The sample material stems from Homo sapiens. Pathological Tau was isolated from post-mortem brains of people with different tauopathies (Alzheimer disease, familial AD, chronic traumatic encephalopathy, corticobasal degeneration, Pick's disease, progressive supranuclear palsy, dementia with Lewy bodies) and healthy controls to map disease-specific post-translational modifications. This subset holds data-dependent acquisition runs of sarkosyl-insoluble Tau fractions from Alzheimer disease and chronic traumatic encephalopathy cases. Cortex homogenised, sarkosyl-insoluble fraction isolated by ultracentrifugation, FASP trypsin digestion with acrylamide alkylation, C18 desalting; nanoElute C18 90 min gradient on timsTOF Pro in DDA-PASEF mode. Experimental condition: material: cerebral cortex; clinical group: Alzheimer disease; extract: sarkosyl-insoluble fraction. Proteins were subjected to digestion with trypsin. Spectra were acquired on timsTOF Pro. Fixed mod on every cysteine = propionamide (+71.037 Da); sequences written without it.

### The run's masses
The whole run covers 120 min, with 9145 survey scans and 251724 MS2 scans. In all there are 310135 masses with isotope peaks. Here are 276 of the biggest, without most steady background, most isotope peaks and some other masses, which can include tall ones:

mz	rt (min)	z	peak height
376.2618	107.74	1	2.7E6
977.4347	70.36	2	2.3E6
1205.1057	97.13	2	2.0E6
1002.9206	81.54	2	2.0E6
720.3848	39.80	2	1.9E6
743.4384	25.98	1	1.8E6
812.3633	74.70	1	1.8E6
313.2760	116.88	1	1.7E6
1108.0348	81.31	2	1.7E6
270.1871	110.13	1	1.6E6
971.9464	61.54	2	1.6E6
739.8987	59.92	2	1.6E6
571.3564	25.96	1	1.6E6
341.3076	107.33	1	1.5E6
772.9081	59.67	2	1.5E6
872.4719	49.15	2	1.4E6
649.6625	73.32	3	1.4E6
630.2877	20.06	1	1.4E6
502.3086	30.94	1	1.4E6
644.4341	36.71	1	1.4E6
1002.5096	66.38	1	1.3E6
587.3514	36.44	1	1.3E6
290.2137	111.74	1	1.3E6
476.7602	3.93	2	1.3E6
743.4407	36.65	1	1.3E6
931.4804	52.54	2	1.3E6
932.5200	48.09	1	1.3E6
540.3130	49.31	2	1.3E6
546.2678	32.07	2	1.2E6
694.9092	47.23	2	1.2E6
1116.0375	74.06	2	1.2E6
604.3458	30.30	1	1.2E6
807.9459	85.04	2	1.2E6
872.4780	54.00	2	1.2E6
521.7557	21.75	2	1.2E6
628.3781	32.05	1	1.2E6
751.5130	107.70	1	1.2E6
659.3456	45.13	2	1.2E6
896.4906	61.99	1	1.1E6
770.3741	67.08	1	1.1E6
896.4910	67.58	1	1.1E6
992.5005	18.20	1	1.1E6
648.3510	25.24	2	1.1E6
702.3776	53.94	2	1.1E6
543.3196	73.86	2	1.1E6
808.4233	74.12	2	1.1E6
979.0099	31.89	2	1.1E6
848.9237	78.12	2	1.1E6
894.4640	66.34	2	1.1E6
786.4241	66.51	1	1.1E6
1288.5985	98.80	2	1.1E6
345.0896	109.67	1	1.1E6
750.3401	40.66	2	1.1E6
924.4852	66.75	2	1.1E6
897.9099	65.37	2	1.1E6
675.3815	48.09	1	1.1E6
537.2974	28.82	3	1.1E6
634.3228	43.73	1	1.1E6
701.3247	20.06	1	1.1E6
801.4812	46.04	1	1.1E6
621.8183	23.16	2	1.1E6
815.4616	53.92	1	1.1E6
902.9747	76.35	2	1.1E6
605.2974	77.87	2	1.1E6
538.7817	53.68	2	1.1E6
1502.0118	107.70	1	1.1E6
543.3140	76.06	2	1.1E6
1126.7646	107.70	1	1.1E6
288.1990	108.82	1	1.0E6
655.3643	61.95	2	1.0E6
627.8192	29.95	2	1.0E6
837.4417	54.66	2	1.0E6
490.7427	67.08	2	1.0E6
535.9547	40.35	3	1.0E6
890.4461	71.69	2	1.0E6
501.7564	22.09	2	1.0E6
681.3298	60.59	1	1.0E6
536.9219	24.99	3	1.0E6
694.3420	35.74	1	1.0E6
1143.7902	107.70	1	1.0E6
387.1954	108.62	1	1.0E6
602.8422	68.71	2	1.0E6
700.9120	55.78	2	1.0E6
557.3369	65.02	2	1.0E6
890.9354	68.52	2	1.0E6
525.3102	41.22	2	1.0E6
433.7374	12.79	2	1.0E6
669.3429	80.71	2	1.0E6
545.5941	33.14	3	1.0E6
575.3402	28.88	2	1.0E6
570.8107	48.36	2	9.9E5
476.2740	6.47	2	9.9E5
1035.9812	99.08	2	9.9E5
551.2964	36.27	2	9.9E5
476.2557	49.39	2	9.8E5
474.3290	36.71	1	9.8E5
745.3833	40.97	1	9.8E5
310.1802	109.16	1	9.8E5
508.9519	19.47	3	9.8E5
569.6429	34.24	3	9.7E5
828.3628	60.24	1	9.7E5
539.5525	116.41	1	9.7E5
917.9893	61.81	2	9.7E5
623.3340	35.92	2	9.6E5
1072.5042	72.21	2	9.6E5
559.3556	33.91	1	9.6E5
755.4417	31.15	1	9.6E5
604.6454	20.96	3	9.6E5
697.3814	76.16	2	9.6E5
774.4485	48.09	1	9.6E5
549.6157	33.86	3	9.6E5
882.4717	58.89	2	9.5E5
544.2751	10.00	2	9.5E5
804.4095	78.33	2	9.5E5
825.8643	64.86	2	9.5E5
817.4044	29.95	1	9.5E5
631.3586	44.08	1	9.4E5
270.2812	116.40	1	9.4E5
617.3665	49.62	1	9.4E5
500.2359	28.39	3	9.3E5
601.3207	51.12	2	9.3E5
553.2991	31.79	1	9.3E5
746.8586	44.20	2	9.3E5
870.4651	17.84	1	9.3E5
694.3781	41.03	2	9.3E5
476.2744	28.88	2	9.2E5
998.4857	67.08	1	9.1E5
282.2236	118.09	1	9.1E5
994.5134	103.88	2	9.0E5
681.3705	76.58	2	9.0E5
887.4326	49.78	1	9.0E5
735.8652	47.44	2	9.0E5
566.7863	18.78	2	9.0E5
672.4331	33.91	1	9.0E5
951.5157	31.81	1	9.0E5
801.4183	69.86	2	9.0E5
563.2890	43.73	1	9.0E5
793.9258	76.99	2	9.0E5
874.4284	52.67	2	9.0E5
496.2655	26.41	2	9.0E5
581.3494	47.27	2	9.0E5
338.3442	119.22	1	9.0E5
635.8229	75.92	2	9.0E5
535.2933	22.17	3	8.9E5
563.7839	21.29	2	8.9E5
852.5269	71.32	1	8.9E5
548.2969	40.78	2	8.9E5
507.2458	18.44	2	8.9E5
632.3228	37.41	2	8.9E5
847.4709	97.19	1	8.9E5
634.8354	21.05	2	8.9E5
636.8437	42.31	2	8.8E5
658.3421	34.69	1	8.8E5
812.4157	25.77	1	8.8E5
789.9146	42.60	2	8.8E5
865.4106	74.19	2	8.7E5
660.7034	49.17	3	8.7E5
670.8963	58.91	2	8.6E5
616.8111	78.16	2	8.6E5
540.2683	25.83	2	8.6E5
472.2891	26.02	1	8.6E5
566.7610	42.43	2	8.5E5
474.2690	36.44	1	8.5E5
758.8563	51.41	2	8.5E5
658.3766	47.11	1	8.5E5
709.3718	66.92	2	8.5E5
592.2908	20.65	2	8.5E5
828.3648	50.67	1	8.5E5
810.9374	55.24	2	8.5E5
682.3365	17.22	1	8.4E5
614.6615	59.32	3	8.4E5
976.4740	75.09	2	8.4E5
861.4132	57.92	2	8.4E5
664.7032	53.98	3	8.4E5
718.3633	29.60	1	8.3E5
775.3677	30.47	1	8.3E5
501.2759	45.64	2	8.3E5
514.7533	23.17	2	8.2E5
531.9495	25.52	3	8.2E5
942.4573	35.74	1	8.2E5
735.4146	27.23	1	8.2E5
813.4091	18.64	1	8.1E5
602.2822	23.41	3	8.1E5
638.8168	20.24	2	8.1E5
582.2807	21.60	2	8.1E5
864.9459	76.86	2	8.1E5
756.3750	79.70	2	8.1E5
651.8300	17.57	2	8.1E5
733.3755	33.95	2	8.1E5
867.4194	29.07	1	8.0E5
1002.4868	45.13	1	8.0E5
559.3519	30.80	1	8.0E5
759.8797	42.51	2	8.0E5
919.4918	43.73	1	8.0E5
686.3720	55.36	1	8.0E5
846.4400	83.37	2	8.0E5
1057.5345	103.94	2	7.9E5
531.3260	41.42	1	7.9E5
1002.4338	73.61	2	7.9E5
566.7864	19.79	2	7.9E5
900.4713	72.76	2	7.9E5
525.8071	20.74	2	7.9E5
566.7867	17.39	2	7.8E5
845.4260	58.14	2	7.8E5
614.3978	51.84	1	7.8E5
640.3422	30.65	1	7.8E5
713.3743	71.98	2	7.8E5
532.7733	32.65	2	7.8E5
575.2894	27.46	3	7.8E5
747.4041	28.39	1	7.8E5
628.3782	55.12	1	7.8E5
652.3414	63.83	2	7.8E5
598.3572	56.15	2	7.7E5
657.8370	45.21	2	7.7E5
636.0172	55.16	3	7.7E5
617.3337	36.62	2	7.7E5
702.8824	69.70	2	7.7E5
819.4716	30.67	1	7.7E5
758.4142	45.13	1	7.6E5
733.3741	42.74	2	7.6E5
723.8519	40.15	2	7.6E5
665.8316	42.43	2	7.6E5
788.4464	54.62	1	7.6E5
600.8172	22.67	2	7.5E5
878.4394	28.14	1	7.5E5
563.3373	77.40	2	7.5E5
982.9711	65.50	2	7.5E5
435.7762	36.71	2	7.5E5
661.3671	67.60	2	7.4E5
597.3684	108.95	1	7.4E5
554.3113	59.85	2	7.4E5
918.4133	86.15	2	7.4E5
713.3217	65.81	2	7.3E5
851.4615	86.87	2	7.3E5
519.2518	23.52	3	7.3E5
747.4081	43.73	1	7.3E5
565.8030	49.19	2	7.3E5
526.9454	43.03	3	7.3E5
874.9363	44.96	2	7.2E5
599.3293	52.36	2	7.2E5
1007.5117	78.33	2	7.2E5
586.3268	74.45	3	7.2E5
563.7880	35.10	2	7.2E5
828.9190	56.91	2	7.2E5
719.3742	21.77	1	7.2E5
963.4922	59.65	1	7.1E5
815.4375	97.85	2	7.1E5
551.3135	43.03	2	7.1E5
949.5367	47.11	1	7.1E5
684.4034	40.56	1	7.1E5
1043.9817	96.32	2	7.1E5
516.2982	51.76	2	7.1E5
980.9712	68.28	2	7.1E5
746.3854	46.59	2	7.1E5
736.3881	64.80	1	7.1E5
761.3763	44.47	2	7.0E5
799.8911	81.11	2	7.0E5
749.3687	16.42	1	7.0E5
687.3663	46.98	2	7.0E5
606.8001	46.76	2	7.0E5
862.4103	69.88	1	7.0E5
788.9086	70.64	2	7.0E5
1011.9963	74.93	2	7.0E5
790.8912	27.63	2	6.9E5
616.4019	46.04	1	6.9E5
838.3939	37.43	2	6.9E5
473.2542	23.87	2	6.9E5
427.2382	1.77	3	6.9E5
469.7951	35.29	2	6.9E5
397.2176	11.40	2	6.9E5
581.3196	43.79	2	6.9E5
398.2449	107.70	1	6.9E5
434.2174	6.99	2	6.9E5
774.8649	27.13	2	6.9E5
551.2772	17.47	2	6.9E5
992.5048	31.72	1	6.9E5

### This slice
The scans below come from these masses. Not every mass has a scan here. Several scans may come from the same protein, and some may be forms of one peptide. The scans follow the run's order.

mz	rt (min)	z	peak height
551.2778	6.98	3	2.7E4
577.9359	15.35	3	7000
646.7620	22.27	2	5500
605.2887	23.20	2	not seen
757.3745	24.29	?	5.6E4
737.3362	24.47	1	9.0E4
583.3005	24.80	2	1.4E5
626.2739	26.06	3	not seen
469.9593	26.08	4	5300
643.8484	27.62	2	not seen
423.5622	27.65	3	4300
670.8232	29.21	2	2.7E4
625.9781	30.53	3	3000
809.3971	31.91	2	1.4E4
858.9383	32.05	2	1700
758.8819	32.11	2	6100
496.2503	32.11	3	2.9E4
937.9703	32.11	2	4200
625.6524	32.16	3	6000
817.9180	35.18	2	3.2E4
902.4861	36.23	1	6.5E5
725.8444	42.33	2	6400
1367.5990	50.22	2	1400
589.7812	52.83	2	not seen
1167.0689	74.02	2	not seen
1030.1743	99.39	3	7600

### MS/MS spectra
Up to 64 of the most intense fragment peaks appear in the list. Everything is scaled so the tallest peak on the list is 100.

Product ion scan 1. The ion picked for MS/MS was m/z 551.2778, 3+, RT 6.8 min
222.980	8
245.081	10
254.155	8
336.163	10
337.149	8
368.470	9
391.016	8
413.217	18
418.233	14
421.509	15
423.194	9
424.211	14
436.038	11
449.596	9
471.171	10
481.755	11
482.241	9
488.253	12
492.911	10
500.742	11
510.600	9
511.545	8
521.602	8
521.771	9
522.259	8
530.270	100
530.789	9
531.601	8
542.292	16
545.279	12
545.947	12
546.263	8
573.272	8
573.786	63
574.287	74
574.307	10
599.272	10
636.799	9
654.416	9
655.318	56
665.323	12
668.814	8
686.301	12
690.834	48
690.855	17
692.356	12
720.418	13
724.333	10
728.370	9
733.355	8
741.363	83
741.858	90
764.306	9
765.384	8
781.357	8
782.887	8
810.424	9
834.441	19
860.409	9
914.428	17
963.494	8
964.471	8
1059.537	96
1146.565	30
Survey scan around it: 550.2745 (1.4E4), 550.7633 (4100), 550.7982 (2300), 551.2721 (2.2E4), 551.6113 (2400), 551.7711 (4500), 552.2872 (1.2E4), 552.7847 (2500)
Peak identities:
| m/z | ion |
|---|---|
| 530.270 | y9(2+) |
| 1059.537 | y9 |
| 741.858 | y13(2+) 13C |
| 741.363 | y13(2+) |
| 574.287 | y10(2+) 13C |
| 573.786 | y10(2+) |
| 655.318 | y11(2+) |
| 690.834 | y12(2+) |
| 1146.565 | y10 |
| 488.253 | b5-H2O |
| 545.279 | parent-H2O(3+) |
| 471.171 | int(PEDE) |
| 599.272 | int(PEDEK) |
Best candidate: AVTAYSPEDEKKGEK, 90%

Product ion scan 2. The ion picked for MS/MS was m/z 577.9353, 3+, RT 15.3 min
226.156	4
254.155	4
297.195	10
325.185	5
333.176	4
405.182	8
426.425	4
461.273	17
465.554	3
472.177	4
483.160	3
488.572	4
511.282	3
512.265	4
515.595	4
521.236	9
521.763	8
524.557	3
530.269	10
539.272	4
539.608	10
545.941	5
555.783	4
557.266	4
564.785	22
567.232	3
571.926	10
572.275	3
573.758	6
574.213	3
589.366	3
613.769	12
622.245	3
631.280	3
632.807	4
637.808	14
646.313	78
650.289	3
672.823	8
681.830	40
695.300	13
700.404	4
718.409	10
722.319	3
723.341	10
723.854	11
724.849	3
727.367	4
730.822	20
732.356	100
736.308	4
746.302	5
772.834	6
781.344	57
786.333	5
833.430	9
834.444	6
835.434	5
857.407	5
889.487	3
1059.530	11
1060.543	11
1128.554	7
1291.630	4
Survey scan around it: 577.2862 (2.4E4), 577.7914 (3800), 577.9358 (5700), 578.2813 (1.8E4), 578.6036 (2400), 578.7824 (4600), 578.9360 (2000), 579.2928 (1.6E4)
Against scan 1, this peptide measures about 79.97 Da heavier. The peaks in common include that scan's y9 and y9(2+). Moved by the same mass, divided by the ion's charge: that scan's y10(2+) to 613.769, y11(2+) to 695.300, y12(2+) to 730.822, y13(2+) to 781.344.
Peak identities:
| m/z | ion |
|---|---|
| 732.356 | y13-H3PO4(2+) |
| 646.313 | y11-H3PO4(2+) |
| 781.344 | y13(2+) |
| 681.830 | y12-H3PO4(2+) |
| 564.785 | y10-H3PO4(2+) |
| 730.822 | y12(2+) |
| 461.273 | y4 |
| 695.300 | y11(2+) |
| 613.769 | y10(2+) |
| 1060.543 | y9 13C |
| 1059.530 | y9 |
| 571.926 | parent-H2O(3+) |
| 718.409 | y6 |
| 530.269 | y9(2+) |
| 833.430 | y7 |
| 1128.554 | y10-H3PO4 |
| 772.834 | y13-NH3(2+) |
| 325.185 | b4-H2O |
| 333.176 | y3 |
| 700.404 | y6-H2O |
| 589.366 | y5 |
Best candidate: AVTAYS(+79.97)PEDEKKGEK, 99%

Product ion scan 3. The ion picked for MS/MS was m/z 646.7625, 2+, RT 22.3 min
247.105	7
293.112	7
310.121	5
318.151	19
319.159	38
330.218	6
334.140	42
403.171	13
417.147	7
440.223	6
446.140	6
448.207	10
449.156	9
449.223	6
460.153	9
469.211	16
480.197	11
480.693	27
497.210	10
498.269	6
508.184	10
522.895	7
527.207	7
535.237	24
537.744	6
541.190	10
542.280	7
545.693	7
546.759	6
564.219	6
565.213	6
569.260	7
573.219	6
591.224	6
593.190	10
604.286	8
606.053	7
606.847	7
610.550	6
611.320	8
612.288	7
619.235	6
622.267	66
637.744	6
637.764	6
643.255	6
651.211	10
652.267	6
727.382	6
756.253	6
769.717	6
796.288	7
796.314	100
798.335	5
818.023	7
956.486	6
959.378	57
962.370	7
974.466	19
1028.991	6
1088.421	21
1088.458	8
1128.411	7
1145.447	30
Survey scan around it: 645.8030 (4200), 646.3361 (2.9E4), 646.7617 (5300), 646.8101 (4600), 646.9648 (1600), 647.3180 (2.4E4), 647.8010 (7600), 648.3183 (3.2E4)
Peak identities:
| m/z | ion |
|---|---|
| 796.314 | y7 |
| 622.267 | y6 |
| 959.378 | y8 |
| 334.140 | b3 |
| 319.159 | y3 |
| 1145.447 | y10 |
| 535.237 | y5 |
| 1088.421 | y9 |
| 469.211 | a4 |
| 480.197 | y8(2+) |
| 497.210 | b4 |
| 448.207 | y4 |
| 1128.411 | b10-H2O |
| 293.112 | int(EY) |
| 637.744 | parent-H2O(2+) |
| 573.219 | y10(2+) |
| 564.219 | y10-H2O(2+) |
Best candidate: FGEYCSSEN(+0.98)GK, 95%

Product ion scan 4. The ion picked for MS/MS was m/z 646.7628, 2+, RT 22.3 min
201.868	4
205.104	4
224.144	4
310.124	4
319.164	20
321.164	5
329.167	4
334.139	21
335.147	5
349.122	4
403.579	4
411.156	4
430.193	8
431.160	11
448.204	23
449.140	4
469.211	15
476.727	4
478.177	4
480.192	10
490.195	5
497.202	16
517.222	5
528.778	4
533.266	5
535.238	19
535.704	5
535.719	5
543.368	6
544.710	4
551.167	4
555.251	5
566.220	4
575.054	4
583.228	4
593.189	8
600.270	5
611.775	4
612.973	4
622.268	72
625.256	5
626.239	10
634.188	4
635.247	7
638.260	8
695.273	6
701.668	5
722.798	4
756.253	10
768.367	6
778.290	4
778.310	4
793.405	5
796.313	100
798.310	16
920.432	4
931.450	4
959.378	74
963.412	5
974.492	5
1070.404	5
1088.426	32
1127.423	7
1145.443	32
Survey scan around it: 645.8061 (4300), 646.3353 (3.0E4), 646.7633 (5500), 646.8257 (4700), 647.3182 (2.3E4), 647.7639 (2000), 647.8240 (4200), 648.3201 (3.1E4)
The same precursor as scan 3 and at about the same time. The peaks in common include scan 3's y4, y5, y6, y7, y8, y8(2+), y9 and y10.
Peak identities:
| m/z | ion |
|---|---|
| 796.313 | y7 |
| 959.378 | y8 |
| 622.268 | y6 |
| 1145.443 | y10 |
| 1088.426 | y9 |
| 448.204 | y4 |
| 334.139 | b3 |
| 319.164 | y3 |
| 535.238 | y5 |
| 497.202 | b4 |
| 469.211 | a4 |
| 480.192 | y8(2+) |
| 430.193 | y4-H2O |
| 1127.423 | y10-H2O |
| 1070.404 | y9-H2O |
| 517.222 | y5-H2O |
| 535.704 | y9-H2O(2+) |
| 778.310 | y7-H2O |
| 544.710 | y9(2+) |
Best candidate: FGEYCSSEN(+0.98)GK, 95%

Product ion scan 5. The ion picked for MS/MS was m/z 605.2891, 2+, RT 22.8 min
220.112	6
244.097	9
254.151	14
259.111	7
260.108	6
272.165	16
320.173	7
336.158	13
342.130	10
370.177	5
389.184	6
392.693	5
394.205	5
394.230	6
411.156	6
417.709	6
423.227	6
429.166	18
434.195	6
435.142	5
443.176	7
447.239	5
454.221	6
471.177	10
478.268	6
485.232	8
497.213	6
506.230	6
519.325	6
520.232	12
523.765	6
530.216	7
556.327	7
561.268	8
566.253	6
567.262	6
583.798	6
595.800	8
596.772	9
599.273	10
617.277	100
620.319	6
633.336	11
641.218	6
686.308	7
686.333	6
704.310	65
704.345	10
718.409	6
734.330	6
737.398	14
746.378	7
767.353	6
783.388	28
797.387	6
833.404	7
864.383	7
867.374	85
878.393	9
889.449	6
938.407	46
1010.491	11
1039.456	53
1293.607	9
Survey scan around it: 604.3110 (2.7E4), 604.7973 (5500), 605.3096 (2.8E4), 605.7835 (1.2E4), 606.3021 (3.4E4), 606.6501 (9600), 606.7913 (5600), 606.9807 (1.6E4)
Against scan 1, this peptide measures about 442.25 Da lighter. Moved by the same mass, divided by the ion's charge: scan 1's y9 to 617.277 (y5 here), y10 to 704.310 (y6 here), y11(2+) to 434.195 (y7(2+) here).
Peak identities:
| m/z | ion |
|---|---|
| 617.277 | y5 |
| 867.374 | y7 |
| 704.310 | y6 |
| 1039.456 | y9 |
| 938.407 | y8 |
| 429.166 | int(SPED) |
| 272.165 | b3 |
| 254.151 | b3-H2O |
| 336.158 | int(TAY) |
| 520.232 | y4 |
| 599.273 | y5-H2O |
| 471.177 | int(PEDE) |
| 342.130 | int(PED) |
| 596.772 | parent-NH3(2+) |
| 686.308 | y6-H2O |
| 434.195 | y7(2+) |
Best candidate: AVTAYSPEDEK, 99%

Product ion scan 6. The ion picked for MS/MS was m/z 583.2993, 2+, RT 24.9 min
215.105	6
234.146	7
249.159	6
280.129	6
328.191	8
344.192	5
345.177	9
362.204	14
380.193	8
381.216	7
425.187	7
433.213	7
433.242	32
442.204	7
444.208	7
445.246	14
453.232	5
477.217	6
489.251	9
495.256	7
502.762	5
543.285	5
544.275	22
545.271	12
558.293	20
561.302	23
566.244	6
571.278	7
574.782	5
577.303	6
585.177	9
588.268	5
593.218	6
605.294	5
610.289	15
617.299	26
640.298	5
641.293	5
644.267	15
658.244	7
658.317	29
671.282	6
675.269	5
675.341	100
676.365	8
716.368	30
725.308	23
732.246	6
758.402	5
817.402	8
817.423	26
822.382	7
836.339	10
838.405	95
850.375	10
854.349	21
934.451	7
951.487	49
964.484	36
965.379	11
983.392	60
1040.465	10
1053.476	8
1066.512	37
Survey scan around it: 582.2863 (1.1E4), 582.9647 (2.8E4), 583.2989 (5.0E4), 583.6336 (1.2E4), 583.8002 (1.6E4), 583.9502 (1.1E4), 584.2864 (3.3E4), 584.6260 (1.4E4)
Peak identities:
| m/z | ion |
|---|---|
| 675.341 | y6 |
| 838.405 | y7 |
| 951.487 | y8 |
| 1066.512 | y9 |
| 433.242 | y4 |
| 658.317 | y6-NH3 |
| 561.302 | y5 |
| 544.275 | y5-NH3 |
| 362.204 | y3 |
| 345.177 | y3-NH3 |
| 328.191 | b3 |
| 442.204 | int(NQAQ) |
| 234.146 | y2 |
| 934.451 | y8-NH3 |
| 215.105 | b2 |
| 577.303 | a5 |
| 574.782 | parent-NH3(2+) |
| 605.294 | b5 |
| 543.285 | y5-H2O |
| 588.268 | b5-NH3 |
| 344.192 | y3-H2O |
Best candidate: VDLYNQAQSK, 99%

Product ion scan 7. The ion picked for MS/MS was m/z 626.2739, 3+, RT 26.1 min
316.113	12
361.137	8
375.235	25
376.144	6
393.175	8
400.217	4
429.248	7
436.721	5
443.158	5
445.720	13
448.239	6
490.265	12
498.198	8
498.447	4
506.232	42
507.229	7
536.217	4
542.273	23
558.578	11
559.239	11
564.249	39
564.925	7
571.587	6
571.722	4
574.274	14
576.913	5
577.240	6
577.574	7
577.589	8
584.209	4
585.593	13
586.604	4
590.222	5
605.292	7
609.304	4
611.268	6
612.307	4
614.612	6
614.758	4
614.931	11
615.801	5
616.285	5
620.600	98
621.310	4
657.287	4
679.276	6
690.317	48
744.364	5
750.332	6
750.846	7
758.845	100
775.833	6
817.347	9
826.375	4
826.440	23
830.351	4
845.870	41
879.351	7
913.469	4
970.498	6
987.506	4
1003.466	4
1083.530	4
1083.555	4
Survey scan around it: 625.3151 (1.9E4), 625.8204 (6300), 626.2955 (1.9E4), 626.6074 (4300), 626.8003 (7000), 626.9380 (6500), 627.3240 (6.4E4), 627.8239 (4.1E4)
Peak identities:
| m/z | ion |
|---|---|
| 758.845 | y12(2+) |
| 620.600 | parent-NH3(3+) |
| 690.317 | y11(2+) |
| 506.232 | y12(3+) |
| 845.870 | y13(2+) |
| 564.249 | y13(3+) |
| 375.235 | y3 |
| 574.274 | y9(2+) |
| 445.720 | y7(2+) |
| 490.265 | y4 |
| 498.198 | b3 |
| 361.137 | b2 |
| 605.292 | y5 |
| 750.332 | y12-NH3(2+) |
| 616.285 | y10-NH3(2+) |
| 443.158 | int(CHM) |
| 744.364 | y6-NH3 |
| 436.721 | y7-H2O(2+) |
| 615.801 | y10-H2O(2+) |
Best candidate: WCHMTQEERDDSLR, 99%

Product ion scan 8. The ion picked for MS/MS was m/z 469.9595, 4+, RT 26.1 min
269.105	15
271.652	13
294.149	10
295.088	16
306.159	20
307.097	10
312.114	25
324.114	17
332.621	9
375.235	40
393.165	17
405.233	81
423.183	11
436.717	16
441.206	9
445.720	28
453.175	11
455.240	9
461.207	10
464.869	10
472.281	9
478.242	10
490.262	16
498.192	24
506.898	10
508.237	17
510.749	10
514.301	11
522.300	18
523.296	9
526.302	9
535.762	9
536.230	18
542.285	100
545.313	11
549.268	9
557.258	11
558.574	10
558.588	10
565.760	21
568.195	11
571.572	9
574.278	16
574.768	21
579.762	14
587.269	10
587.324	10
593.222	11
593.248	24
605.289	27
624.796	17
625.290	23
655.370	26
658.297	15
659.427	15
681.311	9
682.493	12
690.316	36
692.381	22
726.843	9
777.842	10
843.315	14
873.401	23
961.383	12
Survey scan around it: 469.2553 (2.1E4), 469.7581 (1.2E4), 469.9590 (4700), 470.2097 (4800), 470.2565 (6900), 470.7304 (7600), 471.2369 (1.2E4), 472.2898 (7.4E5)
Same neutral mass as scan 7, in a different charge state and at about the same time. Shared peaks include scan 7's b3, y3, y4, y5, y7(2+) and y11(2+).
Peak identities:
| m/z | ion |
|---|---|
| 375.235 | y3 |
| 690.316 | y11(2+) |
| 445.720 | y7(2+) |
| 605.289 | y5 |
| 498.192 | b3 |
| 873.401 | y7-NH3 |
| 565.760 | y9-NH3(2+) |
| 624.796 | y10(2+) |
| 490.262 | y4 |
| 436.717 | y7-H2O(2+) |
| 681.311 | y11-H2O(2+) |
Best candidate: WCHMTQEERDDSLR, 99%

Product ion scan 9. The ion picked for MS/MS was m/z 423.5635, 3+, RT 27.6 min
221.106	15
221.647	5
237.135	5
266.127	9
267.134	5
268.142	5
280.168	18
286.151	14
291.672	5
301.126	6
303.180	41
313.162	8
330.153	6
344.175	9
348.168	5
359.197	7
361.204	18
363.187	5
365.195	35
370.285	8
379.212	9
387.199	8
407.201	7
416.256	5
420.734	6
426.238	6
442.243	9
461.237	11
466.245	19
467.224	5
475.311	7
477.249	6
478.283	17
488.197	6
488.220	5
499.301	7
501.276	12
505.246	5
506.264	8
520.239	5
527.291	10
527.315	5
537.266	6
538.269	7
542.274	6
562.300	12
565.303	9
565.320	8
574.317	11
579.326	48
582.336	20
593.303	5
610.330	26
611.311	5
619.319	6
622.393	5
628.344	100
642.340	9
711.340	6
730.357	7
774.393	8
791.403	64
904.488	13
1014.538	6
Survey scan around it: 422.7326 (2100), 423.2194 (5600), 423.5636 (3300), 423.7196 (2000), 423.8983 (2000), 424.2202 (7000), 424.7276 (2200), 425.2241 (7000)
Peak identities:
| m/z | ion |
|---|---|
| 628.344 | y5 |
| 791.403 | y6 |
| 303.180 | y2 |
| 365.195 | b3 |
| 610.330 | y5-H2O |
| 478.283 | b4 |
| 286.151 | y2-NH3 |
| 904.488 | y7 |
| 266.127 | int(HQ) |
| 379.212 | int(HQL) |
| 387.199 | y6-H2O(2+) |
| 774.393 | y6-NH3 |
| 499.301 | y4 |
| 542.274 | int(HQLY) |
| 1014.538 | y8-H2O |
| 416.256 | y3 |
| 611.311 | y5-NH3 |
| 237.135 | b2 |
| 348.168 | b3-NH3 |
Best candidate: VHQLYET(-18.01)IQR, 80% / VHQLYE(-18.01)TIQR, 5%
These differ only in where the modification sits.

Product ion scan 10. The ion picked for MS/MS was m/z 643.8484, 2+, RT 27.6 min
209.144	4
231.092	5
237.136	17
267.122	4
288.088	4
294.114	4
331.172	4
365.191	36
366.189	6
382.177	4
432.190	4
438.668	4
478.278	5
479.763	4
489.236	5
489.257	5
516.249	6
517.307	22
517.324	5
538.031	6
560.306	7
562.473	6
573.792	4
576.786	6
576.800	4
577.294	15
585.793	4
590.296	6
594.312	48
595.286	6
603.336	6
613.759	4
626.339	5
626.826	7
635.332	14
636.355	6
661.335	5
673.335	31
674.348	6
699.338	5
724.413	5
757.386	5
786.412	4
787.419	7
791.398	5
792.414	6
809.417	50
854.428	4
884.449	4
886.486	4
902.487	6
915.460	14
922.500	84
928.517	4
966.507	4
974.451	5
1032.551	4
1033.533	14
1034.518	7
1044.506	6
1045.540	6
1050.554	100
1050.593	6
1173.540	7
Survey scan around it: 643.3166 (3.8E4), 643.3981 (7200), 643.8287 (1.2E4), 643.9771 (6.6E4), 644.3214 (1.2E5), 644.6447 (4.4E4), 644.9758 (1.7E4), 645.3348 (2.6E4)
Peak identities:
| m/z | ion |
|---|---|
| 1050.554 | y8 |
| 922.500 | y7 |
| 809.417 | y6 |
| 594.312 | y9(2+) |
| 365.191 | b3 |
| 517.307 | y4 |
| 237.136 | b2 |
| 1033.533 | y8-NH3 |
| 635.332 | parent-NH3(2+) |
| 478.278 | b4 |
| 791.398 | y6-H2O |
| 585.793 | y9-NH3(2+) |
| 1032.551 | y8-H2O |
| 966.507 | b8-H2O |
Best candidate: VHQLYETIQR, 99%

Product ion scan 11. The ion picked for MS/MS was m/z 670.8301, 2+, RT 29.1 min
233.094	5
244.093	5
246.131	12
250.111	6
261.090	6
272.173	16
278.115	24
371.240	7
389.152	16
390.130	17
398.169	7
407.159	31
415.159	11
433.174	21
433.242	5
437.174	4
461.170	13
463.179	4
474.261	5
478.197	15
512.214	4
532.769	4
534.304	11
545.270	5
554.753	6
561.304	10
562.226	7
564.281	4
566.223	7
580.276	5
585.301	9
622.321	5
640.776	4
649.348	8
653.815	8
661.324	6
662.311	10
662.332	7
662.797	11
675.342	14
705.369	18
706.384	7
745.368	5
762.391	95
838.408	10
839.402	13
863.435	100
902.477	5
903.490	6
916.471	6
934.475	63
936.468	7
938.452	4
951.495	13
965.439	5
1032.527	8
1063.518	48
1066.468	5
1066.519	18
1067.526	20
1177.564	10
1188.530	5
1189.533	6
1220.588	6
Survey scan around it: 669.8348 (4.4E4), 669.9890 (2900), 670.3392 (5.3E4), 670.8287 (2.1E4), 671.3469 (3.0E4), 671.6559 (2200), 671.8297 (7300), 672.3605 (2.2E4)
Peak identities:
| m/z | ion |
|---|---|
| 934.475 | y8-NH3 |
| 1067.526 | y9 13C |
| 1066.519 | y9 |
| 389.152 | b3 |
| 675.342 | y6 |
| 951.495 | y8 |
| 246.131 | a2 |
| 838.408 | y7 |
| 561.304 | y5 |
| 661.324 | parent-H2O(2+) |
| 433.242 | y4 |
Best candidate: CVDLYNQAQSK isolated at M+1, 99%

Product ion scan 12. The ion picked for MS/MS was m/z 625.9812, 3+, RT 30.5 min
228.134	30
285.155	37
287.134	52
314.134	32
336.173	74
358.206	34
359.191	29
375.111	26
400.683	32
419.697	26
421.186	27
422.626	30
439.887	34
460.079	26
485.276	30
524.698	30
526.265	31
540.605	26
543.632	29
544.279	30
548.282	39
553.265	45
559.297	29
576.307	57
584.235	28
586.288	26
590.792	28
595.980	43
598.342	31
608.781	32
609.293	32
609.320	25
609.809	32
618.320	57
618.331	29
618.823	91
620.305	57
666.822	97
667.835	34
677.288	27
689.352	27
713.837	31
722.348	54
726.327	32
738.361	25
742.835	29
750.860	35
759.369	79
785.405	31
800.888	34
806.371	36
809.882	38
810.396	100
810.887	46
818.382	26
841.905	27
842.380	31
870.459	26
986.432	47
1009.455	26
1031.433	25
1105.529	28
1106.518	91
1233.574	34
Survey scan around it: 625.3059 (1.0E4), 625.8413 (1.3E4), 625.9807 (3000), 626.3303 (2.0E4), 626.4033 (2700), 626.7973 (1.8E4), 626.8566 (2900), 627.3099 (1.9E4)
Peak identities:
| m/z | ion |
|---|---|
| 810.396 | b9-H2O |
| 666.822 | y12(2+) |
| 759.369 | y14(2+) |
| 620.305 | parent-NH3(3+) |
| 722.348 | y13-NH3(2+) |
| 287.134 | int(TGQ) |
| 553.265 | y10(2+) |
| 809.882 | y15(2+) |
| 285.155 | int(GQV) |
| 750.860 | y14-NH3(2+) |
| 1233.574 | y11 |
| 800.888 | y15-H2O(2+) |
| 608.781 | y11-NH3(2+) |
| 526.265 | b6-H2O |
| 544.279 | b6 |
| 359.191 | b4 |
| 1105.529 | y10 |
| 689.352 | y6-H2O |
Best candidate: GTVTGQVQGPEDKVN(+0.98)SMK, 55%

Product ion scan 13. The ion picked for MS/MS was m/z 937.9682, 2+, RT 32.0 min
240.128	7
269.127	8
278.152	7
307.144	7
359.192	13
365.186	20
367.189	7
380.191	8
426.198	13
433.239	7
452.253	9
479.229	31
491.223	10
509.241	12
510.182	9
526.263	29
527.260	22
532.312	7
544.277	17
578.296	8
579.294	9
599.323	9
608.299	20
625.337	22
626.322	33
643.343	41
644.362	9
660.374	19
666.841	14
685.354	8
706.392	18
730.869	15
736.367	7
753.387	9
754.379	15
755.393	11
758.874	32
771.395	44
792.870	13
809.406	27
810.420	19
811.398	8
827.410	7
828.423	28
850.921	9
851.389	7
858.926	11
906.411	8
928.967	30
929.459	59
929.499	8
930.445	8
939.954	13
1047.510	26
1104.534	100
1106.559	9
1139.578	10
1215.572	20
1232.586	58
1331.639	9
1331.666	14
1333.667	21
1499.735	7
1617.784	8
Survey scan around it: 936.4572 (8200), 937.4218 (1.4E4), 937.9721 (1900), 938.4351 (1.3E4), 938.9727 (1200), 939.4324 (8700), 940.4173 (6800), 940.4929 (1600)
Peak identities:
| m/z | ion |
|---|---|
| 1104.534 | y10 |
| 929.459 | parent-NH3(2+) |
| 1232.586 | y11 |
| 771.395 | b8 |
| 643.343 | b7 |
| 626.322 | b7-NH3 |
| 758.874 | y14(2+) |
| 479.229 | y4 |
| 928.967 | parent-H2O(2+) |
| 526.263 | b6-H2O |
| 828.423 | b9 |
| 809.406 | y15(2+) |
| 1047.510 | y9 |
| 625.337 | b7-H2O |
| 1215.572 | y11-NH3 |
| 608.299 | y11-NH3(2+) |
| 365.186 | y3 |
| 810.420 | b9-H2O |
| 706.392 | y6 |
| 544.277 | b6 |
| 754.379 | b8-NH3 |
| 1331.666 | y12 |
| 359.192 | b4 |
| 858.926 | y16(2+) |
| 753.387 | b8-H2O |
| 811.398 | b9-NH3 |
| 1617.784 | y15 |
| 578.296 | y5 |
| 278.152 | y2 |
| 1499.735 | y14-NH3 |
Best candidate: GTVTGQVQGPEDKVNSMK, 99%

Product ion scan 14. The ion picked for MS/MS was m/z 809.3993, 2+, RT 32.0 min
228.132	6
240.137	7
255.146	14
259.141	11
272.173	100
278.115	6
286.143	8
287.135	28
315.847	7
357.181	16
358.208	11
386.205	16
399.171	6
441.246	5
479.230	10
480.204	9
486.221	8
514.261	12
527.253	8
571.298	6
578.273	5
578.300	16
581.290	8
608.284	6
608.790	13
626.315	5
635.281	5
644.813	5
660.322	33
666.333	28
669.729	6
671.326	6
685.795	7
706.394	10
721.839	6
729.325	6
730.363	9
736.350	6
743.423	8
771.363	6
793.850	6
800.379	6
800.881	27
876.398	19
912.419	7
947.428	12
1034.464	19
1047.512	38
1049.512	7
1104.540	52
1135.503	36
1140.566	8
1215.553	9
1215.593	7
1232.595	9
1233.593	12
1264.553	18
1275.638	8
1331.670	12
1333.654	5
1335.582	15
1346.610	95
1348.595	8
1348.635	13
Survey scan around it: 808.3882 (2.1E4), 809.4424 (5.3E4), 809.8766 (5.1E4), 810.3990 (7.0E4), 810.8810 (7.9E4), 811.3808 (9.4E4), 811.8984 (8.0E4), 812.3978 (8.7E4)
Compared with scan 13, this peptide measures about 257.14 Da lighter. Recurring here: that scan's y4, y5, y6, y9, y10, y11 and y12. Shifted by that mass, divided by the ion's charge: scan 13's b6 to 287.135 (b3 here), b7 to 386.205 (b4 here), b8 to 514.261 (b5 here), y16(2+) to 730.363 (y13(2+) here).
Peak identities:
| m/z | ion |
|---|---|
| 1104.540 | y10 |
| 1047.512 | y9 |
| 287.135 | b3 |
| 666.333 | y12(2+) |
| 800.881 | parent-NH3(2+) |
| 386.205 | b4 |
| 578.300 | y5 |
| 1331.670 | y12 |
| 1233.593 | y11 13C |
| 514.261 | b5 |
| 358.208 | a4 |
| 259.141 | a3 |
| 479.230 | y4 |
| 706.394 | y6 |
| 1215.553 | y11-NH3 |
| 730.363 | y13(2+) |
| 1232.595 | y11 |
| 912.419 | b9 |
| 608.284 | y11-NH3(2+) |
| 736.350 | b14(2+) |
Best candidate: TGQVQGPEDKVNSMK, 99%

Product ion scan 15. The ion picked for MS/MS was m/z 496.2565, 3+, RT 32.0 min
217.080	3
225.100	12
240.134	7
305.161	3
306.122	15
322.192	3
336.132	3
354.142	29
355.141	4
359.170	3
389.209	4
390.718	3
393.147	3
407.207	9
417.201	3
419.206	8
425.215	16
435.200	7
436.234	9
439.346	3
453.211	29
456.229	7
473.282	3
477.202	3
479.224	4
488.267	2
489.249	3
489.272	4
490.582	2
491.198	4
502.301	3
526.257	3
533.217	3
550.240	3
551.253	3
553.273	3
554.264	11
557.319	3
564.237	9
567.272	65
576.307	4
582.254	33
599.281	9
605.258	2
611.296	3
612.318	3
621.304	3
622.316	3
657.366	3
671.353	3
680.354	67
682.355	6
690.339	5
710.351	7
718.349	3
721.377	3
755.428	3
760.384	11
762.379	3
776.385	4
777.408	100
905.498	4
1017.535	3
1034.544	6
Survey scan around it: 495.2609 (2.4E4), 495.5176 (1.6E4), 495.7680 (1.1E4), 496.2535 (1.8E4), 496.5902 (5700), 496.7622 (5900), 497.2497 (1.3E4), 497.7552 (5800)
Peak identities:
| m/z | ion |
|---|---|
| 777.408 | y6 |
| 680.354 | y5 |
| 567.272 | y4 |
| 582.254 | b5 |
| 453.211 | b4 |
| 354.142 | b3 |
| 425.215 | a4 |
| 225.100 | b2 |
| 760.384 | y6-NH3 |
| 436.234 | y3 |
| 564.237 | b5-H2O |
| 419.206 | y3-NH3 |
| 456.229 | int(PLMN) |
| 435.200 | b4-H2O |
| 710.351 | b6 |
| 1034.544 | y8 |
| 682.355 | a6 |
| 389.209 | y6(2+) |
| 905.498 | y7 |
| 526.257 | b9(2+) |
| 322.192 | y2 |
| 550.240 | y4-NH3 |
| 336.132 | b3-H2O |
| 305.161 | y2-NH3 |
| 1017.535 | y8-NH3 |
| 490.582 | parent-NH3(3+) |
Best candidate: HSEVEKPLMNFR, 99%

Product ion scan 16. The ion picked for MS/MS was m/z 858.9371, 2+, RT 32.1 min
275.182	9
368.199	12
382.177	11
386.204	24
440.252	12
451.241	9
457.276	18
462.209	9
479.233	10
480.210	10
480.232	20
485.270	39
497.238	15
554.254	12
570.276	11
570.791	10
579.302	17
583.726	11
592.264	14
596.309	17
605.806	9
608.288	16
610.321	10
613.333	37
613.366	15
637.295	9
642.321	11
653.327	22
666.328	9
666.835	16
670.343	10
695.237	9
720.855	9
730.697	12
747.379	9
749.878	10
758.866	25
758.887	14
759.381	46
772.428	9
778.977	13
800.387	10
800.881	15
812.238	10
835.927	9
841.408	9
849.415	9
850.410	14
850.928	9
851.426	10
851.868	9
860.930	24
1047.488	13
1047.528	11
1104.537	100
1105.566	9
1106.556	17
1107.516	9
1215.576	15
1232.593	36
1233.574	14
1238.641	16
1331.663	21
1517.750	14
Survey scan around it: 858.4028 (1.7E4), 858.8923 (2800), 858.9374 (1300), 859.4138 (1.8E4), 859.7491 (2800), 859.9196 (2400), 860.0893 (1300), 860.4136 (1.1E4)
Against scan 14, the neutral mass is about 99.08 Da heavier. Shared peaks include scan 14's y4, y9, y10, y11, y12 and y12(2+). Shifted by that mass: scan 14's b3 to 386.204 (b4 here), b4 to 485.270 (b5 here), b5 to 613.333 (b6 here).
Peak identities:
| m/z | ion |
|---|---|
| 1104.537 | y10 |
| 485.270 | b5 |
| 613.333 | b6 |
| 1232.593 | y11 |
| 758.866 | y14(2+) |
| 386.204 | b4 |
| 653.327 | b7-NH3 |
| 1331.663 | y12 |
| 457.276 | a5 |
| 596.309 | b6-NH3 |
| 1238.641 | b12 |
| 608.288 | y11-NH3(2+) |
| 1215.576 | y11-NH3 |
| 800.881 | y15-NH3(2+) |
| 850.410 | parent-NH3(2+) |
| 368.199 | b4-H2O |
| 1047.528 | y9 |
| 479.233 | y4 |
| 749.878 | y14-H2O(2+) |
| 800.387 | y15-H2O(2+) |
| 670.343 | b7 |
| 462.209 | y4-NH3 |
| 666.328 | y12(2+) |
Best candidate: VTGQVQGPEDKVNSMK, 90%

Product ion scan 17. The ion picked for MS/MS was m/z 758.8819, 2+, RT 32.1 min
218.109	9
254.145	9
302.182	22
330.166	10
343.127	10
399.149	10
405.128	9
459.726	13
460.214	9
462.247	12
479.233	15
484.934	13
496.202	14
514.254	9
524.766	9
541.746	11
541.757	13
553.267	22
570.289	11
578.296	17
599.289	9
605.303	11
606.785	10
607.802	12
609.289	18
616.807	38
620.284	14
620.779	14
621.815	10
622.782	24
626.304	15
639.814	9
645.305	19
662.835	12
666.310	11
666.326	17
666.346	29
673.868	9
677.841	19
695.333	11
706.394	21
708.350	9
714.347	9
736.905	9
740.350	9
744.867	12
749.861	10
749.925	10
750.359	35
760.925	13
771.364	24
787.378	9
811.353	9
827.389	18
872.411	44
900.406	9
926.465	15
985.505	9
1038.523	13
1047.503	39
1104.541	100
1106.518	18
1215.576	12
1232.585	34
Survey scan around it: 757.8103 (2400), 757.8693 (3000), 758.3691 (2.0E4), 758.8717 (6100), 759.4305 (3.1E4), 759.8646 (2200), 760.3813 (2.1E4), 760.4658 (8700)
Relative to scan 14, this peptide measures about 101.03 Da lighter. Recurring here: that scan's y4, y5, y6, y9, y10, y11 and y12(2+).
Peak identities:
| m/z | ion |
|---|---|
| 1104.541 | y10 |
| 1047.503 | y9 |
| 616.807 | y11(2+) |
| 750.359 | parent-NH3(2+) |
| 1232.585 | y11 |
| 706.394 | y6 |
| 578.296 | y5 |
| 666.326 | y12(2+) |
| 479.233 | y4 |
| 1038.523 | b10 |
| 607.802 | y11-H2O(2+) |
| 1215.576 | y11-NH3 |
| 399.149 | int(GPED) |
| 749.861 | parent-H2O(2+) |
| 811.353 | b8 |
Best candidate: GQVQGPEDKVNSMK, 99%

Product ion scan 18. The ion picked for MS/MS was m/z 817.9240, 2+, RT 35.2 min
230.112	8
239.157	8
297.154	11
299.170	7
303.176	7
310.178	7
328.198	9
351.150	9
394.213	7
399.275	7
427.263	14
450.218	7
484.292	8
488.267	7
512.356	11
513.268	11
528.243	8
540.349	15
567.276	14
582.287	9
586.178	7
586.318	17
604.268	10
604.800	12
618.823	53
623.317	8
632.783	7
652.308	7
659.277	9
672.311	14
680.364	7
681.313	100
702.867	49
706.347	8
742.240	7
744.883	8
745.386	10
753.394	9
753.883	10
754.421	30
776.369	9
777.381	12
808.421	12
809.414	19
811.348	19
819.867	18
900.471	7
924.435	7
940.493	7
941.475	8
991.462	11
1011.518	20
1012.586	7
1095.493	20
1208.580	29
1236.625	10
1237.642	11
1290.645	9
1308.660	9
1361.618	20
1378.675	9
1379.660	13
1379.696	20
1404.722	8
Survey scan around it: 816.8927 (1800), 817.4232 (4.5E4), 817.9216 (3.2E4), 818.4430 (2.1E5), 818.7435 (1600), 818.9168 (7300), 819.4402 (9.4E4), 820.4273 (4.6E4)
Peak identities:
| m/z | ion |
|---|---|
| 1208.580 | y10 |
| 1095.493 | y9 |
| 809.414 | parent-NH3(2+) |
| 811.348 | y6 |
| 540.349 | b5 |
| 567.276 | y4 |
| 427.263 | b4 |
| 604.800 | y10(2+) |
| 512.356 | a5 |
| 745.386 | b13(2+) 13C |
| 753.883 | y13(2+) |
| 1378.675 | y12 |
| 328.198 | b3 |
| 1308.660 | b12-NH3 |
| 1290.645 | y11-NH3 |
| 744.883 | b13(2+) |
| 310.178 | y2 |
| 299.170 | int(QAV) |
| 924.435 | y7 |
Best candidate: KQAVIGNLDEEQYK, 99%
Probable co-eluting peptide: GATPAPQAGEPSPGLGAR, 2+, precursor 817.42. Ions: b3 230.112, y3 303.176, b7 623.317, y8 754.421, y11 1011.518, y15 1404.722

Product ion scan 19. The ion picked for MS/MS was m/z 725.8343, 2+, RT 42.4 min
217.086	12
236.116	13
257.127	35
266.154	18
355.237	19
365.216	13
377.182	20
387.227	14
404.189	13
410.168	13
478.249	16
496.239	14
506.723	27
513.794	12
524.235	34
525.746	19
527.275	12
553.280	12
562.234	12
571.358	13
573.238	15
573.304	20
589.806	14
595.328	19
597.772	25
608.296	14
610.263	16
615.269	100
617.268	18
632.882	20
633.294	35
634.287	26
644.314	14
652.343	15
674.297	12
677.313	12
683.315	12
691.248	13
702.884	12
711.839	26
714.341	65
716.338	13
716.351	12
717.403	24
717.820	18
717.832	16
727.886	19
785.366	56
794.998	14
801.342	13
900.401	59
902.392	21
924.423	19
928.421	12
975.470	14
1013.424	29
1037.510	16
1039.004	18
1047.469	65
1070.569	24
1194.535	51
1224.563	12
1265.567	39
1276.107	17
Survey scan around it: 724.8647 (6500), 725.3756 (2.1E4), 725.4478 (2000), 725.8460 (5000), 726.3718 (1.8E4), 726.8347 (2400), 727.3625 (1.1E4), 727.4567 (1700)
Peak identities:
| m/z | ion |
|---|---|
| 615.269 | y4 |
| 714.341 | y5 |
| 1047.469 | y8 |
| 900.401 | y7 |
| 785.366 | y6 |
| 1194.535 | y9 |
| 1265.567 | y10 |
| 257.127 | b3 |
| 633.294 | y10(2+) |
| 524.235 | y8(2+) |
| 597.772 | y9(2+) |
| 410.168 | int(FFD) |
| 404.189 | b4 |
Best candidate: NAAFFDAVHCER, 99%

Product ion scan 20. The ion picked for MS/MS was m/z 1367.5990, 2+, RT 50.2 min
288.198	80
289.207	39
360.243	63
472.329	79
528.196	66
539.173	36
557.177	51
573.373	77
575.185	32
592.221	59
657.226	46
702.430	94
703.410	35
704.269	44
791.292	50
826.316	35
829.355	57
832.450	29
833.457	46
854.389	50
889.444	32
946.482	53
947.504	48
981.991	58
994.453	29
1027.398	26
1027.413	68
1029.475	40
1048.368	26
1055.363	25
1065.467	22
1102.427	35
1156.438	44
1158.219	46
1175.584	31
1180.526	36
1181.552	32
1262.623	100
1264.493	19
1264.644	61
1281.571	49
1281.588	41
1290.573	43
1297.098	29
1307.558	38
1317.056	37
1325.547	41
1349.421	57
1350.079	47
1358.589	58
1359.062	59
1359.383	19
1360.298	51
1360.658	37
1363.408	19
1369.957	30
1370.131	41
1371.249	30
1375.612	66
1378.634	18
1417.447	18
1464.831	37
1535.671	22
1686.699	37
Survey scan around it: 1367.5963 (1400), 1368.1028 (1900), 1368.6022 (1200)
Peak identities:
| m/z | ion |
|---|---|
| 1262.623 | y11 |
| 288.198 | y2 |
| 472.329 | y4 |
| 573.373 | y5 |
| 592.221 | b6 |
| 1359.062 | parent-NH3(2+) |
| 1358.589 | parent-H2O(2+) |
| 946.482 | y8 |
| 854.389 | y15(2+) |
| 1325.547 | b13-H2O |
| 826.316 | b8 |
| 575.185 | b6-NH3 |
| 1175.584 | y10 |
| 1027.398 | b10 |
Best candidate: SSSNESFSSNQSTESTQDEETLALR, 90%

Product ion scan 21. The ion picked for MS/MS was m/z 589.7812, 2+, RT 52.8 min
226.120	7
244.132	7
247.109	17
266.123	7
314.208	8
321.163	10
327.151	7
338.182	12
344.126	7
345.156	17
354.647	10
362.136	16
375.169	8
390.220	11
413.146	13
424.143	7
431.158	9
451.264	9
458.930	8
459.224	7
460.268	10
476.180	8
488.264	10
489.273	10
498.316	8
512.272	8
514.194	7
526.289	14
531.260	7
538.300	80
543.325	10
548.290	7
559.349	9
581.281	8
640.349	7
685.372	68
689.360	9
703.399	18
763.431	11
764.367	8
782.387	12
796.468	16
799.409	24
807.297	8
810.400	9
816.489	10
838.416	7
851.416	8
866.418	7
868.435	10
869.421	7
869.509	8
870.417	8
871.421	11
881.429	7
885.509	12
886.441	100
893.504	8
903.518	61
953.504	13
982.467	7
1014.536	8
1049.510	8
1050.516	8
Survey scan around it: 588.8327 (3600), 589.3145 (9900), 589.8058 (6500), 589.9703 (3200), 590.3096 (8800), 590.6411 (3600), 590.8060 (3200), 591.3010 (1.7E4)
Peak identities:
| m/z | ion |
|---|---|
| 886.441 | y7 |
| 538.300 | y4 |
| 685.372 | y5 |
| 799.409 | y6 |
| 362.136 | b3-H2O |
| 338.182 | y2 |
| 782.387 | y6-NH3 |
| 868.435 | y7-H2O |
| 451.264 | y3 |
| 1050.516 | y8 13C |
| 476.180 | b4-H2O |
| 1049.510 | y8 |
| 869.421 | y7-NH3 |
Best candidate: EYSNFSIRY, 99%

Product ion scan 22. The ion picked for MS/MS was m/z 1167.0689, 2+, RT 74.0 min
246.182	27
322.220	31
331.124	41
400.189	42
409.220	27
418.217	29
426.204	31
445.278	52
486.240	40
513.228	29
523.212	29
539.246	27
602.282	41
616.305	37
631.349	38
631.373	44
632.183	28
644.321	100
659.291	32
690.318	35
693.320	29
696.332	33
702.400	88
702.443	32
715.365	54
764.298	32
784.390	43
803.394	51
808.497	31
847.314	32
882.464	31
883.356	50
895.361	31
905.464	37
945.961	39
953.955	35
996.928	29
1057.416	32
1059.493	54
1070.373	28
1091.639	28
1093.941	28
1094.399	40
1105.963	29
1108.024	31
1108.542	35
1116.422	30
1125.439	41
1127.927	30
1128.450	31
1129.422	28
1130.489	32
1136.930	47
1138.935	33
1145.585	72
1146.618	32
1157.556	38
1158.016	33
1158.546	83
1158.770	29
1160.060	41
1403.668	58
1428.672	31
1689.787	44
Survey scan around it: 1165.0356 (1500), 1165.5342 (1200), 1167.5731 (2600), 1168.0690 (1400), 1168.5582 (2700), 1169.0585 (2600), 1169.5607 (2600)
Peak identities:
| m/z | ion |
|---|---|
| 644.321 | b6 |
| 702.400 | y6 |
| 1158.546 | parent-NH3(2+) |
| 1145.585 | y11 |
| 1403.668 | y13 |
| 715.365 | b7 |
| 1059.493 | b10 |
| 445.278 | y4 |
| 1689.787 | y16 |
| 784.390 | b8-H2O |
| 331.124 | int(SQN(+0.98)) |
| 631.349 | y5 |
| 426.204 | b4-H2O |
| 1428.672 | b14-NH3 |
| 513.228 | b5-H2O |
| 246.182 | y2 |
Best candidate: LSQN(+0.98)SLASQEEGSLGEAWAQVK, 70% / LSQ(+0.98)NSLASQEEGSLGEAWAQVK, 15%
These differ only in where the modification sits.

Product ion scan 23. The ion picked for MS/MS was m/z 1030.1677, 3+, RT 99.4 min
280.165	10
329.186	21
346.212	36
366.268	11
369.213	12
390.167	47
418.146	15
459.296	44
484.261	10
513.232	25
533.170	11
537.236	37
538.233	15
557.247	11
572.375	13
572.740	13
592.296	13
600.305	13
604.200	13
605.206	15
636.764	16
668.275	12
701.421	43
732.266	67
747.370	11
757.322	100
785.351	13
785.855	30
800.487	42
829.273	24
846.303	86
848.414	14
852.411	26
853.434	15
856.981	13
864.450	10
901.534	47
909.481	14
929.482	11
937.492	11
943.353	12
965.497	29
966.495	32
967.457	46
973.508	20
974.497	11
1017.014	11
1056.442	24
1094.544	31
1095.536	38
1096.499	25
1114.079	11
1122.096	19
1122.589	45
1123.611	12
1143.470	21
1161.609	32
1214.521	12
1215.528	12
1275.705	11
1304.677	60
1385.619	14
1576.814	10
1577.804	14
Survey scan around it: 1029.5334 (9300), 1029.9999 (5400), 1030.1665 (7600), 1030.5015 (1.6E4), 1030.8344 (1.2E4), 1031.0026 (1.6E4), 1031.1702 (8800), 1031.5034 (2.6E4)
Peak identities:
| m/z | ion |
|---|---|
| 846.303 | b7 |
| 732.266 | b6 |
| 901.534 | y8 |
| 1122.589 | y21(2+) 13C |
| 459.296 | y4 |
| 701.421 | y6 |
| 800.487 | y7 |
| 346.212 | y3 |
| 1161.609 | y10 |
| 829.273 | b7-NH3 |
| 1056.442 | b9 |
| 1143.470 | b10 |
| 329.186 | y3-NH3 |
| 973.508 | y18(2+) |
| 1122.096 | y21(2+) |
| 418.146 | b3 |
| 909.481 | y16(2+) |
| 1577.804 | y14 13C |
| 572.375 | y5 |
| 604.200 | b5 |
| 1215.528 | b11 13C |
| 943.353 | b8 |
| 369.213 | int(PLSA) |
| 1214.521 | b11 |
| 1017.014 | y19(2+) |
| 929.482 | y17-NH3(2+) |
| 533.170 | b4 |
| 1576.814 | y14 |
Best candidate: CDQDAQNPLSAGLQGACLMETVELLQAK, 99%

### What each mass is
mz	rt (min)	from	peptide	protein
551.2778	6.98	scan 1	AVTAYSPEDEKKGEK	KIAA0513
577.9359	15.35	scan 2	AVTAYS(+79.97)PEDEKKGEK	KIAA0513
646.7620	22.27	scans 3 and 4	FGEYCSSEN(+0.98)GK	KIAA0513
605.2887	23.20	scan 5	AVTAYSPEDEK	KIAA0513
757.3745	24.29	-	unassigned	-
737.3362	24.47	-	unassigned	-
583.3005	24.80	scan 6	VDLYNQAQSK	GAS7
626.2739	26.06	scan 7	WCHMTQEERDDSLR	KIAA0513
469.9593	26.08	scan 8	WCHMTQEERDDSLR	KIAA0513
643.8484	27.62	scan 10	VHQLYETIQR	DCTN2
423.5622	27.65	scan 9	VHQLYET(-18.01)IQR (site uncertain)	DCTN2
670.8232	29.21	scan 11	CVDLYNQAQSK isolated at M+1	GAS7
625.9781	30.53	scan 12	GTVTGQVQGPEDKVN(+0.98)SMK (uncertain)	ACYP2, if the peptide is right
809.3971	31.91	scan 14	TGQVQGPEDKVNSMK	ACYP2
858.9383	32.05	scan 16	VTGQVQGPEDKVNSMK	ACYP2
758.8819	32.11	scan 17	GQVQGPEDKVNSMK	ACYP2
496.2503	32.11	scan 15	HSEVEKPLMNFR	GAS7
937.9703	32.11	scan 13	GTVTGQVQGPEDKVNSMK	ACYP2
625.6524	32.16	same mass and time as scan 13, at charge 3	GTVTGQVQGPEDKVNSMK	ACYP2
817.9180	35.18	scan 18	KQAVIGNLDEEQYK	KIAA0513
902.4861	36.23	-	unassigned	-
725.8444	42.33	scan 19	NAAFFDAVHCER	KIAA0513
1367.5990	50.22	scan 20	SSSNESFSSNQSTESTQDEETLALR	KIAA0513
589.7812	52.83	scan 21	EYSNFSIRY	ACYP2
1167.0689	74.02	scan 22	LSQN(+0.98)SLASQEEGSLGEAWAQVK (site uncertain)	GAS7
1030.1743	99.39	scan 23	CDQDAQNPLSAGLQGACLMETVELLQAK	DCTN2

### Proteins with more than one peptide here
- Scans 1, 2, 3, 4, 5, 7, 8, 18, 19 and 20: 7 peptides of Uncharacterized protein KIAA0513 (KIAA0513, O60268). These scans cover residues 72-96, 121-131, 274-288, 308-319, 340-353 and 386-399 of its 411 residues.
- Scans 6, 11, 15 and 22: 4 peptides of Growth arrest-specific protein 7 (GAS7, O60861). These scans cover residues 258-279, 297-308 and 386-396 of its 476 residues.
- Scans 9, 10 and 23: 2 peptides of Dynactin subunit 2 (DCTN2, Q13561). These scans cover residues 240-267 and 309-318 of its 401 residues.
- Scans 13, 14, 16, 17 and 21: 5 peptides of Acylphosphatase-2 (ACYP2, P14621). These scans cover residues 46-63 and 91-99 of its 99 residues. Scan 12 may belong here too.